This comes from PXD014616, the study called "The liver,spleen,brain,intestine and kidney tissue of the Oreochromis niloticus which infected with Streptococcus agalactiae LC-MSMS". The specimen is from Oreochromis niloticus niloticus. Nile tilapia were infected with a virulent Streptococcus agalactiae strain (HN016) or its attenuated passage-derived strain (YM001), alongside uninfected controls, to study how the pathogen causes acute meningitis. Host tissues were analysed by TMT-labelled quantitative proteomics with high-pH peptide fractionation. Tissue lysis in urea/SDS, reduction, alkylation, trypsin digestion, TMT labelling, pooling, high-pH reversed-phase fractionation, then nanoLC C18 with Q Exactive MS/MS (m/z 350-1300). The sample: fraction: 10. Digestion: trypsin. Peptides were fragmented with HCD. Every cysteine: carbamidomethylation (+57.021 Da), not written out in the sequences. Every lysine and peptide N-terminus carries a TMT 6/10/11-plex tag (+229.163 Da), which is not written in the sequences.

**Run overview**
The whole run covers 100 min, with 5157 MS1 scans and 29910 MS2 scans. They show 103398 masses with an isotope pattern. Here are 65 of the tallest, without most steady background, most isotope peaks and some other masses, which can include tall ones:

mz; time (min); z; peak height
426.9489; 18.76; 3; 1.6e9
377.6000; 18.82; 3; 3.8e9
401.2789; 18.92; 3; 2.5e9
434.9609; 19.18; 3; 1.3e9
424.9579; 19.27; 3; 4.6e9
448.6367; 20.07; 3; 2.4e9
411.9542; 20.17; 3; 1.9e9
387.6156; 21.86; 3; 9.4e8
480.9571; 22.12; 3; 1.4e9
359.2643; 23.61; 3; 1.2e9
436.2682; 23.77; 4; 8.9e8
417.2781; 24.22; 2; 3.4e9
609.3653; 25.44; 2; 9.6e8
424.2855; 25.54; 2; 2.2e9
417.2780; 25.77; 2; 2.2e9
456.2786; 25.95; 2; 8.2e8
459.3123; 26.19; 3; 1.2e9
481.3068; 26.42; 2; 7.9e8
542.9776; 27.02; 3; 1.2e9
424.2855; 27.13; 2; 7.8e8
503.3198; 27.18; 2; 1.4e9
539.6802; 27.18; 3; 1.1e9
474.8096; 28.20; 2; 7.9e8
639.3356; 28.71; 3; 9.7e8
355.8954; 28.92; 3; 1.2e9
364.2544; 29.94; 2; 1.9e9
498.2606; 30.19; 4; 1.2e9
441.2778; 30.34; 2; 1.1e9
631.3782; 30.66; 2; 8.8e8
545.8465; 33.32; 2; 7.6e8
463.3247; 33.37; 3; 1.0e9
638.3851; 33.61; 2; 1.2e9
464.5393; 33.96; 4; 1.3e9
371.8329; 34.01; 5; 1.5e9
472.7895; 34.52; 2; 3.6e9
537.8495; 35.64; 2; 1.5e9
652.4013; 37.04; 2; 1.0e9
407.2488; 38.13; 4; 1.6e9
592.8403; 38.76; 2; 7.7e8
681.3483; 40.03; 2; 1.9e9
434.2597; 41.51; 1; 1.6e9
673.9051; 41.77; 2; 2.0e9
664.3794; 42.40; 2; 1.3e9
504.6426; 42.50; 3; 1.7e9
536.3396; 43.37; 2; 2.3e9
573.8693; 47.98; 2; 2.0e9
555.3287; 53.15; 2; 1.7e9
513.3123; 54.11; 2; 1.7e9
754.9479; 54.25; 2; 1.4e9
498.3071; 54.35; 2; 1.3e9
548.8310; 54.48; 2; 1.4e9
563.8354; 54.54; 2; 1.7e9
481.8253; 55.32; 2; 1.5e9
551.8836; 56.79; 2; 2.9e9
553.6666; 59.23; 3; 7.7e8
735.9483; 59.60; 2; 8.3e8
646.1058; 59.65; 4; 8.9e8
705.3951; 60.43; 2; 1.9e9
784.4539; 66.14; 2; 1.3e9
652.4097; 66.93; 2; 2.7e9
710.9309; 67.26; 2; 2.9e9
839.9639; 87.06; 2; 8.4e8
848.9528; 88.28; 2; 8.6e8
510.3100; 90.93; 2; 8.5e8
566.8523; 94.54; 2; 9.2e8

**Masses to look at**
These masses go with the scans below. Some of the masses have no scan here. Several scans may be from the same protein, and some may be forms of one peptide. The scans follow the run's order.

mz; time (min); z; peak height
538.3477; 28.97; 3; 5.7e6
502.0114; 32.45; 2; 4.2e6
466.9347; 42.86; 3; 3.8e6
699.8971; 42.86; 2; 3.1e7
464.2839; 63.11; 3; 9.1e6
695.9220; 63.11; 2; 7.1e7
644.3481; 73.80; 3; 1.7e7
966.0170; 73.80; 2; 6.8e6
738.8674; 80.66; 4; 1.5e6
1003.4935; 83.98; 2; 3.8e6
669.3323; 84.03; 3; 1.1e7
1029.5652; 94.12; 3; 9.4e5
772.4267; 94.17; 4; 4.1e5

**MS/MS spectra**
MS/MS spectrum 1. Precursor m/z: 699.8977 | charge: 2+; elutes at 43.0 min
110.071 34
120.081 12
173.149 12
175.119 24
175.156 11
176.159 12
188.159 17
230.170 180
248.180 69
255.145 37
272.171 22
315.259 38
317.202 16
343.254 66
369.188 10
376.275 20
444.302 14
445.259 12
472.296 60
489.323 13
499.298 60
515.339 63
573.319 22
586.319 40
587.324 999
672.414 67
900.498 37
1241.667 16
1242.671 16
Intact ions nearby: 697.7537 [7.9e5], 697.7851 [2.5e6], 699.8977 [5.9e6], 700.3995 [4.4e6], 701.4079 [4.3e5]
Proposed sequence: SQQVLDINPR (90%)
Fragment ions:
175.12	y_1
230.17	cleaved tag
255.15	y_2-NH3
272.17	y_2
317.20	b_1
369.19	y_3-NH3
445.26	b_2
499.30	y_4
573.32	b_3
900.50	b_6

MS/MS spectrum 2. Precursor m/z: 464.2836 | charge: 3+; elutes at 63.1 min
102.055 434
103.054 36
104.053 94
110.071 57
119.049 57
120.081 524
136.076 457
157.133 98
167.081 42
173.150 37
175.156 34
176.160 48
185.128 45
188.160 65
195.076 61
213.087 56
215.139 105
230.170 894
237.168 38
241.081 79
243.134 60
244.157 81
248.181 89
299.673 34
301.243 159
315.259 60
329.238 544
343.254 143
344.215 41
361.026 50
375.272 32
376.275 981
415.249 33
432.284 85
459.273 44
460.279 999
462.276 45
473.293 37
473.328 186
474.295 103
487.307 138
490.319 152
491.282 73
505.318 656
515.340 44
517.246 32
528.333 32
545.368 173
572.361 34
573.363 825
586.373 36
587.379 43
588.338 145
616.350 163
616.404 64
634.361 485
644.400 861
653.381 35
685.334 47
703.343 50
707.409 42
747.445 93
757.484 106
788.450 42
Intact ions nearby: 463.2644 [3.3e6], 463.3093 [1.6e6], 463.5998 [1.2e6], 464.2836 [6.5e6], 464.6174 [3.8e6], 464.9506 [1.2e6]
Proposed sequence: VMIALEEK (99%)
Fragment ions:
102.06	E immonium
104.05	M immonium
157.13	int(IA-CO)
185.13	int(IA)
215.14	int(LE-CO)
230.17	cleaved tag
243.13	int(LE)
244.16	y_2-H2O(2+)
301.24	a_1
329.24	b_1
376.28	y_1
432.28	a_2
460.28	b_2
487.31	y_2-H2O
505.32	y_2
545.37	a_3
573.36	b_3
616.35	y_3-H2O
616.40	a_4
634.36	y_3
644.40	b_4
747.45	y_4
757.48	b_5

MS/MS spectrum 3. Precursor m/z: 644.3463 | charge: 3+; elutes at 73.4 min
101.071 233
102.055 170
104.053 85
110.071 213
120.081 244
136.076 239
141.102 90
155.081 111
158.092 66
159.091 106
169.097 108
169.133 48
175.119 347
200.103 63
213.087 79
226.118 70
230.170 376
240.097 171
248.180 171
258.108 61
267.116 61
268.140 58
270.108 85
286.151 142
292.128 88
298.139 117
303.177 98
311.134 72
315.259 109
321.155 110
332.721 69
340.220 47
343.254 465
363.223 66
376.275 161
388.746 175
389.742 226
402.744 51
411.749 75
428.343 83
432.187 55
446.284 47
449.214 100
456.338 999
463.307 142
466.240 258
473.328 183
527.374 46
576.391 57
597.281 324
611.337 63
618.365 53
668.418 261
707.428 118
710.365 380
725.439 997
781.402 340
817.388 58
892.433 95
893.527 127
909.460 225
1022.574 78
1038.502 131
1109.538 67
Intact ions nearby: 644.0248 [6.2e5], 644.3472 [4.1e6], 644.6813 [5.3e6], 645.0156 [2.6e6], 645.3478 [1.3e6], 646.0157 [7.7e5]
Proposed sequence: LIPDGPAEQALMYQR (99%)
Fragment ions:
101.07	Q immonium
102.06	E immonium
104.05	M immonium
136.08	Y immonium
141.10	int(PA-CO)
155.08	int(GP)
158.09	y_1-NH3
169.10	int(PA)
175.12	y_1
200.10	int(QA)
213.09	int(PD)
226.12	int(GPA)
230.17	cleaved tag
240.10	int(EQ-H2O)
258.11	int(EQ)
270.11	int(PDG)
286.15	y_2-NH3
292.13	int(YQ)
298.14	int(PAE)
303.18	y_2
315.26	a_1
343.25	b_1
428.34	a_2
449.21	y_3-NH3
456.34	b_2
466.24	y_3
597.28	y_4
668.42	b_4
707.43	b_5-H2O
710.37	y_5
725.44	b_5
781.40	y_6
892.43	y_7-NH3
893.53	b_7
909.46	y_7
1022.57	b_8
1038.50	y_8
1109.54	y_9

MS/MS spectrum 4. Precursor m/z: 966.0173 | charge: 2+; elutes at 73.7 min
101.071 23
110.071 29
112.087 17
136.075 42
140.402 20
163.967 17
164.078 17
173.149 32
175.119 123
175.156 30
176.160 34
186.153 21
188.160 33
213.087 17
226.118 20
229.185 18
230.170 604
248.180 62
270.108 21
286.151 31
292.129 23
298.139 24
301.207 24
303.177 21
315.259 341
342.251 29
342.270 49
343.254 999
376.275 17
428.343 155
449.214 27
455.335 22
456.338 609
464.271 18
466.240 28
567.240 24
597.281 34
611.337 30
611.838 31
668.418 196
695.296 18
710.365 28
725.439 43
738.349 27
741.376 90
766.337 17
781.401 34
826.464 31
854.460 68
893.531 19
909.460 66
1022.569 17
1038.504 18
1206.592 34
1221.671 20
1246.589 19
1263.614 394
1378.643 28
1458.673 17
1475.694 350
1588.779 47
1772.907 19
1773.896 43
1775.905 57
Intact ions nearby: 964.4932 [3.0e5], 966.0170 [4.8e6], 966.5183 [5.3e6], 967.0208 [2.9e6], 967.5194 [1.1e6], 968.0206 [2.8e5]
Same neutral mass as scan 3, at another charge and at about the same time. Shared peaks include scan 3's y_1, y_2, y_3, y_4, y_5, y_6, y_7 and y_8.
Proposed sequence: LIPDGPAEQALMYQR (99%)
Fragment ions:
101.07	Q immonium
112.09	R-NH3 immonium
136.08	Y immonium
175.12	y_1
213.09	int(PD)
226.12	int(GPA)
230.17	cleaved tag
270.11	int(PDG)
286.15	y_2-NH3
292.13	int(YQ)
298.14	int(PAE)
303.18	y_2
315.26	a_1
343.25	b_1
428.34	a_2
449.21	y_3-NH3
456.34	b_2
466.24	y_3
567.24	int(PDGPAE)
597.28	y_4
668.42	b_4
710.37	y_5
725.44	b_5
738.35	y_13(2+)
781.40	y_6
893.53	b_7
909.46	y_7
1022.57	b_8
1038.50	y_8
1206.59	y_10
1221.67	b_10
1246.59	y_11-NH3
1263.61	y_11
1378.64	y_12
1458.67	y_13-NH3
1475.69	y_13
1588.78	y_14

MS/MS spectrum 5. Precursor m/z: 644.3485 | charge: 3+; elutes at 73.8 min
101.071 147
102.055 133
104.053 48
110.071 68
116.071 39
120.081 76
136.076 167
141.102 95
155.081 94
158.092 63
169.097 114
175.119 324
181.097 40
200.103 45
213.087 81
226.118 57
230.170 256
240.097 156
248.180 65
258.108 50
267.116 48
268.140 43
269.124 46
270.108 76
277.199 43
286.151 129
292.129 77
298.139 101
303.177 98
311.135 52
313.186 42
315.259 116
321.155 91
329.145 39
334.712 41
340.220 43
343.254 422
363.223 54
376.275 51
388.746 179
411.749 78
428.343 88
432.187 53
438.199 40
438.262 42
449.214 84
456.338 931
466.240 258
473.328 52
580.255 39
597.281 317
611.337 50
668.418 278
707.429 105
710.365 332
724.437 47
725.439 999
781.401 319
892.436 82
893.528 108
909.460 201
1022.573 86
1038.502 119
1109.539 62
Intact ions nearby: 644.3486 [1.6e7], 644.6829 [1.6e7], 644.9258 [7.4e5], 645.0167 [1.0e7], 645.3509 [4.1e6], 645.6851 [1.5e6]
Same neutral mass as scan 4, in a different charge state and at about the same time. Shared peaks include scan 4's y_1, y_2, y_3, y_4, y_5, y_6, y_7 and y_8.
Proposed sequence: LIPDGPAEQALMYQR (99%)
Fragment ions:
101.07	Q immonium
102.06	E immonium
104.05	M immonium
136.08	Y immonium
141.10	int(PA-CO)
155.08	int(GP)
158.09	y_1-NH3
169.10	int(PA)
175.12	y_1
200.10	int(QA)
213.09	int(PD)
226.12	int(GPA)
230.17	cleaved tag
240.10	int(EQ-H2O)
258.11	int(EQ)
270.11	int(PDG)
286.15	y_2-NH3
292.13	int(YQ)
298.14	int(PAE)
303.18	y_2
311.14	int(AEQ-H2O)
313.19	int(QAL)
315.26	a_1
329.15	int(AEQ)
343.25	b_1
428.34	a_2
438.20	int(PDGPA)
449.21	y_3-NH3
456.34	b_2
466.24	y_3
580.26	y_4-NH3
597.28	y_4
668.42	b_4
707.43	b_5-H2O
710.37	y_5
725.44	b_5
781.40	y_6
892.44	y_7-NH3
893.53	b_7
909.46	y_7
1022.57	b_8
1038.50	y_8
1109.54	y_9

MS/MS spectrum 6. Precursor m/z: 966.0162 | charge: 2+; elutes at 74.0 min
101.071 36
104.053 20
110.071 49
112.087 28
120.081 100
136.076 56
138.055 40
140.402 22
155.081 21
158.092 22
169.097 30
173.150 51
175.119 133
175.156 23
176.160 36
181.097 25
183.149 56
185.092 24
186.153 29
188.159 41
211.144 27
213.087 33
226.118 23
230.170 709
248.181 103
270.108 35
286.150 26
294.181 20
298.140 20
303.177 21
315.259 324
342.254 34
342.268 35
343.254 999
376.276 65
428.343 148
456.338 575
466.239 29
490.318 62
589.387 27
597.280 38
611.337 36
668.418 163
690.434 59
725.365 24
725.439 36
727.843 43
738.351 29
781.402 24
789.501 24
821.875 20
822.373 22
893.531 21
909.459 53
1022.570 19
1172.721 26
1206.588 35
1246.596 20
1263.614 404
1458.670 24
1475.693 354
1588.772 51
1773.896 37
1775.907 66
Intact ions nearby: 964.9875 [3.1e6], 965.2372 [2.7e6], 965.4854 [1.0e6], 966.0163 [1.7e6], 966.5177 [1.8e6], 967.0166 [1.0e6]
Same neutral mass as scan 3, in a different charge state. Recurring here: that scan's b_7, b_8, y_1, y_2, y_3, y_4, y_6 and y_7.
Proposed sequence: LIPDGPAEQALMYQR (99%)
Fragment ions:
101.07	Q immonium
104.05	M immonium
112.09	R-NH3 immonium
136.08	Y immonium
155.08	int(GP)
158.09	y_1-NH3
169.10	int(PA)
175.12	y_1
183.15	int(IP-CO)
185.09	int(PD-CO)
211.14	int(IP)
213.09	int(PD)
226.12	int(GPA)
230.17	cleaved tag
270.11	int(PDG)
286.15	y_2-NH3
298.14	int(PAE)
303.18	y_2
315.26	a_1
343.25	b_1
428.34	a_2
456.34	b_2
466.24	y_3
597.28	y_4
668.42	b_4
725.44	b_5
738.35	y_13(2+)
781.40	y_6
893.53	b_7
909.46	y_7
1022.57	b_8
1206.59	y_10
1246.60	y_11-NH3
1263.61	y_11
1458.67	y_13-NH3
1475.69	y_13
1588.77	y_14

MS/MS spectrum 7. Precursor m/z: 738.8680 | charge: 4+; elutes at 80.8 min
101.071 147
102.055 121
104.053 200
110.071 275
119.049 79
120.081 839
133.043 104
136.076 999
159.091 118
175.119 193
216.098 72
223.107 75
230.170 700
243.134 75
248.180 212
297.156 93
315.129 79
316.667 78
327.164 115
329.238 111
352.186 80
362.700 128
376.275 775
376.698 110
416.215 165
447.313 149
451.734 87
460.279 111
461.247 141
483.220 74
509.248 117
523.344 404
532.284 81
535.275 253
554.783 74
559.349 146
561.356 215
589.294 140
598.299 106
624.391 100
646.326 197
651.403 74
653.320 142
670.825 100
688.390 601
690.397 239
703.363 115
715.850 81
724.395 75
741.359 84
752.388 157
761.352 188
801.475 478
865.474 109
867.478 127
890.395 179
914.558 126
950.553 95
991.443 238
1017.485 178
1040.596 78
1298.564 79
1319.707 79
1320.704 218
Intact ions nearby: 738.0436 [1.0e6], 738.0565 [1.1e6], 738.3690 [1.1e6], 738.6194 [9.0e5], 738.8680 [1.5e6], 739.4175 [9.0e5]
Proposed sequence: HGDNVINESYAACFYLESQFK picked at isotope +2 (90%)
Fragment ions:
101.07	Q immonium
102.06	E immonium
110.07	H immonium
120.08	F immonium
133.04	C(cam) immonium
136.08	Y immonium
230.17	cleaved tag
327.16	b_4(2+)
376.28	y_1
376.70	b_5(2+)
523.34	y_2
554.78	b_8(2+)
589.29	b_9-H2O(2+)
598.30	b_9(2+)
651.40	y_3
653.32	b_4
670.83	b_10-H2O(2+)
724.40	a_5
752.39	b_5
865.47	b_6
867.48	y_5

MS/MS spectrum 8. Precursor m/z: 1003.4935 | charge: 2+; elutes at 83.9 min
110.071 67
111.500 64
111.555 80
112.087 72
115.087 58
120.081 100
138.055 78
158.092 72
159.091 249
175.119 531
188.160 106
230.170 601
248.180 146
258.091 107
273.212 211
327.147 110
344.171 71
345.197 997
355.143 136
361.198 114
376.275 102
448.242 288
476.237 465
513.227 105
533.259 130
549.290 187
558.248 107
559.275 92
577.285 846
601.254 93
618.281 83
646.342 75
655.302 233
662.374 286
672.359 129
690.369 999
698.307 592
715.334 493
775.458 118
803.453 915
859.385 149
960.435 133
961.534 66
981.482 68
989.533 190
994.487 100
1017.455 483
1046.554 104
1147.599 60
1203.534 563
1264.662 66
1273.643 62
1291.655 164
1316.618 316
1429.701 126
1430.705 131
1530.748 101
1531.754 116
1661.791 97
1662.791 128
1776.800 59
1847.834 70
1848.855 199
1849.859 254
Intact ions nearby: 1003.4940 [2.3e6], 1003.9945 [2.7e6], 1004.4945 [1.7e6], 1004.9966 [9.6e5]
Proposed sequence: DMTLLWGTGSPPCWR (99%)
Fragment ions:
112.09	R-NH3 immonium
158.09	y_1-NH3
159.09	W immonium
175.12	y_1
230.17	cleaved tag
258.09	int(PC)
344.17	y_2-NH3
345.20	b_1
355.14	int(PPC)
361.20	y_2
448.24	a_2
476.24	b_2
549.29	a_3
559.28	b_3-H2O
577.29	b_3
601.25	y_4-NH3
618.28	y_4
662.37	a_4
672.36	b_4-H2O
690.37	b_4
698.31	y_5-NH3
715.33	y_5
775.46	a_5
803.45	b_5
859.39	y_7
960.44	y_8
961.53	a_6
989.53	b_6
994.49	precursor-H2O(2+)
1017.46	y_9
1046.55	b_7
1147.60	b_8
1203.53	y_10
1273.64	b_10-H2O
1291.66	b_10
1316.62	y_11
1429.70	y_12
1430.71	y_12 M+1
1530.75	y_13
1531.75	y_13 M+1
1661.79	y_14
1662.79	y_14 M+1

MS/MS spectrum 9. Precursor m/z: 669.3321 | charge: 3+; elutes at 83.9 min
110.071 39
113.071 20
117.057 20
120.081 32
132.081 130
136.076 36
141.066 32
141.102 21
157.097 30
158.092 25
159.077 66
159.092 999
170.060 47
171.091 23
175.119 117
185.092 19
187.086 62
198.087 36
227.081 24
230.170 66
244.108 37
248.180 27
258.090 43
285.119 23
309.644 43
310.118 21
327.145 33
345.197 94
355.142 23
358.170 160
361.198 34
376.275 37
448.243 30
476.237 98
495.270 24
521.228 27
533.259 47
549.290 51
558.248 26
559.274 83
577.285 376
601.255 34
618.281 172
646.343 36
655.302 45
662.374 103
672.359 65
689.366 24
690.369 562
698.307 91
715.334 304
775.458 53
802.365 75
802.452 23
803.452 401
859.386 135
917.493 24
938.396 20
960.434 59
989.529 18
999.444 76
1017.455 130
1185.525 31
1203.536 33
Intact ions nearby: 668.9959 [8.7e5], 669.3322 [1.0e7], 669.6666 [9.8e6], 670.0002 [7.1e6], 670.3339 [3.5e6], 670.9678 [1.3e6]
The same neutral mass as scan 8, at another charge and at about the same time. The peaks in common include that scan's y_1, y_2, y_4, y_5, y_7, y_8, y_9 and y_10.
Proposed sequence: DMTLLWGTGSPPCWR (99%)
Fragment ions:
141.07	int(GT-H2O)
157.10	int(SP-CO)
158.09	y_1-NH3
159.08	int(GT)
159.09	W immonium
175.12	y_1
185.09	int(SP)
230.17	cleaved tag
244.11	int(WG)
258.09	int(PC)
309.64	y_4(2+)
345.20	b_1
355.14	int(PPC)
358.17	y_5(2+)
361.20	y_2
448.24	a_2
476.24	b_2
521.23	y_3
549.29	a_3
559.27	b_3-H2O
577.29	b_3
601.26	y_4-NH3
618.28	y_4
662.37	a_4
672.36	b_4-H2O
690.37	b_4
698.31	y_5-NH3
715.33	y_5
775.46	a_5
802.37	y_6
803.45	b_5
859.39	y_7
960.43	y_8
989.53	b_6
999.44	y_9-H2O
1017.46	y_9
1185.53	y_10-H2O
1203.54	y_10

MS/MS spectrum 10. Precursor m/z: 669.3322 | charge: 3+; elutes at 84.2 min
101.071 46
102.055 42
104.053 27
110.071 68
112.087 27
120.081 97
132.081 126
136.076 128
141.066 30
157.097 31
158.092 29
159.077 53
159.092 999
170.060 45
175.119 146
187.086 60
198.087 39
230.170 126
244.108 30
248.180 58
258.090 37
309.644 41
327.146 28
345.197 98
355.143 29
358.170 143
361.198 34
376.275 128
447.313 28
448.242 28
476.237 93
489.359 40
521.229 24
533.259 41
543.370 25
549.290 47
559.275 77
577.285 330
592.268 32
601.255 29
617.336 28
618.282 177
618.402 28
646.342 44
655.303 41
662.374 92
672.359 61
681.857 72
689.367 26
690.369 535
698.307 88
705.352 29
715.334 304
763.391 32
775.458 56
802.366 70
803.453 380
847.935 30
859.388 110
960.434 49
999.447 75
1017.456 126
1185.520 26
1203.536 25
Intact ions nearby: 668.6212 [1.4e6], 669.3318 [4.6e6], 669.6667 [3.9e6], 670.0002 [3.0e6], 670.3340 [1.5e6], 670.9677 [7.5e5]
Same precursor as scan 9 and at about the same time. Shared peaks include scan 9's y_4(2+), y_5, y_5(2+), y_6, y_7, y_8, y_9 and y_10.
Proposed sequence: DMTLLWGTGSPPCWR (99%)
Fragment ions:
104.05	M immonium
112.09	R-NH3 immonium
141.07	int(GT-H2O)
158.09	y_1-NH3
159.08	int(GT)
159.09	W immonium
175.12	y_1
230.17	cleaved tag
244.11	int(WG)
258.09	int(PC)
309.64	y_4(2+)
345.20	b_1
355.14	int(PPC)
358.17	y_5(2+)
361.20	y_2
448.24	a_2
476.24	b_2
521.23	y_3
549.29	a_3
559.28	b_3-H2O
577.29	b_3
601.26	y_4-NH3
618.28	y_4
662.37	a_4
672.36	b_4-H2O
690.37	b_4
698.31	y_5-NH3
715.33	y_5
775.46	a_5
802.37	y_6
803.45	b_5
859.39	y_7
960.43	y_8
999.45	y_9-H2O
1017.46	y_9
1185.52	y_10-H2O
1203.54	y_10

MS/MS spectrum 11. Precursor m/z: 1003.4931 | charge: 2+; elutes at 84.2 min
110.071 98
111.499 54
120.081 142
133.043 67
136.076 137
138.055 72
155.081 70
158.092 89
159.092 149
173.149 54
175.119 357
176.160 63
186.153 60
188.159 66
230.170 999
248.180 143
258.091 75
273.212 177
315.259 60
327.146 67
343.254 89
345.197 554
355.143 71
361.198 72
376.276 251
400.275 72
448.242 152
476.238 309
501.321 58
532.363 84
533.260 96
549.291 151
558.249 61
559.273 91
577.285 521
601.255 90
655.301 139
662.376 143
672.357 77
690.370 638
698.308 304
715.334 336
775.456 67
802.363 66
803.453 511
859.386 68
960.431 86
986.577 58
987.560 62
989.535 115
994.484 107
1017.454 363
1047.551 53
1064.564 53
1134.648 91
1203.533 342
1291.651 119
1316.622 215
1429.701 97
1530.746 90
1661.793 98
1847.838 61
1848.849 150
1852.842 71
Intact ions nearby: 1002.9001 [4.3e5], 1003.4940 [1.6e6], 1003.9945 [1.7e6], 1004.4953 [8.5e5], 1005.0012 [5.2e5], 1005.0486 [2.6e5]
Same precursor as scan 8 and at about the same time. The peaks in common include scan 8's y_7, y_8, y_9, y_10, y_11, y_12, y_13 and y_14.
Proposed sequence: DMTLLWGTGSPPCWR (99%)
Fragment ions:
133.04	C(cam) immonium
158.09	y_1-NH3
159.09	W immonium
175.12	y_1
230.17	cleaved tag
258.09	int(PC)
345.20	b_1
355.14	int(PPC)
361.20	y_2
448.24	a_2
476.24	b_2
549.29	a_3
559.27	b_3-H2O
577.29	b_3
601.26	y_4-NH3
662.38	a_4
672.36	b_4-H2O
690.37	b_4
698.31	y_5-NH3
715.33	y_5
775.46	a_5
802.36	y_6
803.45	b_5
859.39	y_7
960.43	y_8
989.54	b_6
994.48	precursor-H2O(2+)
1017.45	y_9
1203.53	y_10
1291.65	b_10
1316.62	y_11
1429.70	y_12
1530.75	y_13
1661.79	y_14

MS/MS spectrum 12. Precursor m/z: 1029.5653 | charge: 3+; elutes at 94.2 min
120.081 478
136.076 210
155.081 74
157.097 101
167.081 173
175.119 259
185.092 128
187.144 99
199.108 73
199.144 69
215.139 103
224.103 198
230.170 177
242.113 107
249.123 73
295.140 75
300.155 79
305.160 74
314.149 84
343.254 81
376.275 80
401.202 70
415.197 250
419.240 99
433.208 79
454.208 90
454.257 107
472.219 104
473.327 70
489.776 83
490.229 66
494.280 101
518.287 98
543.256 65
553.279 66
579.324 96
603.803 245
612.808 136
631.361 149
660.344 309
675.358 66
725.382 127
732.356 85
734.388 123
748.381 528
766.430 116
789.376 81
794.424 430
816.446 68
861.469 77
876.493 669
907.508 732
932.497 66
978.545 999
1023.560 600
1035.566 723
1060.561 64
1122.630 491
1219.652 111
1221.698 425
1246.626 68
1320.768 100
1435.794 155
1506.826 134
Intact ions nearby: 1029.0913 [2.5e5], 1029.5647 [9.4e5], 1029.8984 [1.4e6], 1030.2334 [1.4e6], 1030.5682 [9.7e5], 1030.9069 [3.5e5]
Proposed sequence: LGSGSYLAGPSFTLADVVVFPTVGTVFR (99%)
Fragment ions:
120.08	F immonium
136.08	Y immonium
155.08	int(GP)
157.10	int(VG)
167.08	int(PS-H2O)
175.12	y_1
185.09	int(PS)
187.14	int(TL-CO)
199.11	int(PT)
199.14	int(VV)
215.14	int(TL)
224.10	int(GPS-H2O)
230.17	cleaved tag
242.11	int(GPS)
249.12	int(FT)
300.16	int(LAD)
305.16	y_2-NH3
343.25	b_1
401.20	int(TLAD)
433.21	int(PSFT)
579.32	y_5
631.36	b_5
766.43	a_6
794.42	b_6
876.49	y_8
907.51	b_7
978.55	b_8
1023.56	y_9
1035.57	b_9
1122.63	y_10
1219.65	b_11
1221.70	y_11
1320.77	y_12
1435.79	y_13
1506.83	y_14

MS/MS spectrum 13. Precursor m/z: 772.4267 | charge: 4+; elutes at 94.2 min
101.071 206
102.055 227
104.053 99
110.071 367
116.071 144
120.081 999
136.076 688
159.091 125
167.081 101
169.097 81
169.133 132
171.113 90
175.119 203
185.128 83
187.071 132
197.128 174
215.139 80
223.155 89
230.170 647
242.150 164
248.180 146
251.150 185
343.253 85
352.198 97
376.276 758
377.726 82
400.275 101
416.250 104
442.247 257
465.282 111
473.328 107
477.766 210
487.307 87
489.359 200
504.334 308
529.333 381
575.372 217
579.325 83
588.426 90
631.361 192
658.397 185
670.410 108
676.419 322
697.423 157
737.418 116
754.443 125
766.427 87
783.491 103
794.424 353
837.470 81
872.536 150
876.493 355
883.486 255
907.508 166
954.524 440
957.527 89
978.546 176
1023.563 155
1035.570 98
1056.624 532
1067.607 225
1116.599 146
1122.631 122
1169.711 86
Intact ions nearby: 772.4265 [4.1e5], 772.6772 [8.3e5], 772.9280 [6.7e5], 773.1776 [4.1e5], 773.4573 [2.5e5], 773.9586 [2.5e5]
Same neutral mass as scan 12, in a different charge state and at about the same time. The peaks in common include scan 12's b_7, b_8, b_9, y_1, y_5, y_8, y_9 and y_10.
Proposed sequence: LGSGSYLAGPSFTLADVVVFPTVGTVFR (90%)
Fragment ions:
120.08	F immonium
136.08	Y immonium
175.12	y_1
230.17	cleaved tag
242.15	int(LAG)
343.25	b_1
400.28	b_2
487.31	b_3
579.33	y_5
631.36	b_5
766.43	a_6
794.42	b_6
876.49	y_8
907.51	b_7
978.55	b_8
1023.56	y_9
1035.57	b_9
1122.63	y_10

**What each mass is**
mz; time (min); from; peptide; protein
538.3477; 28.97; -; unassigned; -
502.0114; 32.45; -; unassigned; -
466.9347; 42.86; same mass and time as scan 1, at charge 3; SQQVLDINPR; Glutathione S-transferase rho (A0A669BTL8)
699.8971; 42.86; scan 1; SQQVLDINPR; Glutathione S-transferase rho (A0A669BTL8)
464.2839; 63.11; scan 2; VMIALEEK; Glutathione S-transferase rho (A0A669BTL8)
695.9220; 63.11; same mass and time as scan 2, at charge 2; VMIALEEK; Glutathione S-transferase rho (A0A669BTL8)
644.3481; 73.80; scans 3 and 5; LIPDGPAEQALMYQR; Glutathione S-transferase rho (A0A669BTL8)
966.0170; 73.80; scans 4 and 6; LIPDGPAEQALMYQR; Glutathione S-transferase rho (A0A669BTL8)
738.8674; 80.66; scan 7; HGDNVINESYAACFYLESQFK picked at isotope +2; Glutathione S-transferase rho (A0A669BTL8)
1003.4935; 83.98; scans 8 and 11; DMTLLWGTGSPPCWR; Glutathione S-transferase rho (A0A669BTL8)
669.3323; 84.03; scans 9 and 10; DMTLLWGTGSPPCWR; Glutathione S-transferase rho (A0A669BTL8)
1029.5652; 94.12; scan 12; LGSGSYLAGPSFTLADVVVFPTVGTVFR; Glutathione S-transferase rho (A0A669BTL8)
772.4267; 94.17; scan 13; LGSGSYLAGPSFTLADVVVFPTVGTVFR; Glutathione S-transferase rho (A0A669BTL8)

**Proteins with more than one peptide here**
- Scans 1, 2, 3, 4, 5, 6, 7, 8, 9, 10, 11, 12 and 13: 6 peptides of Glutathione S-transferase rho (LOC109194248, A0A669BTL8). These scans cover residues 4-26, 45-54, 62-82, 88-102 and 156-183 of its 228 residues.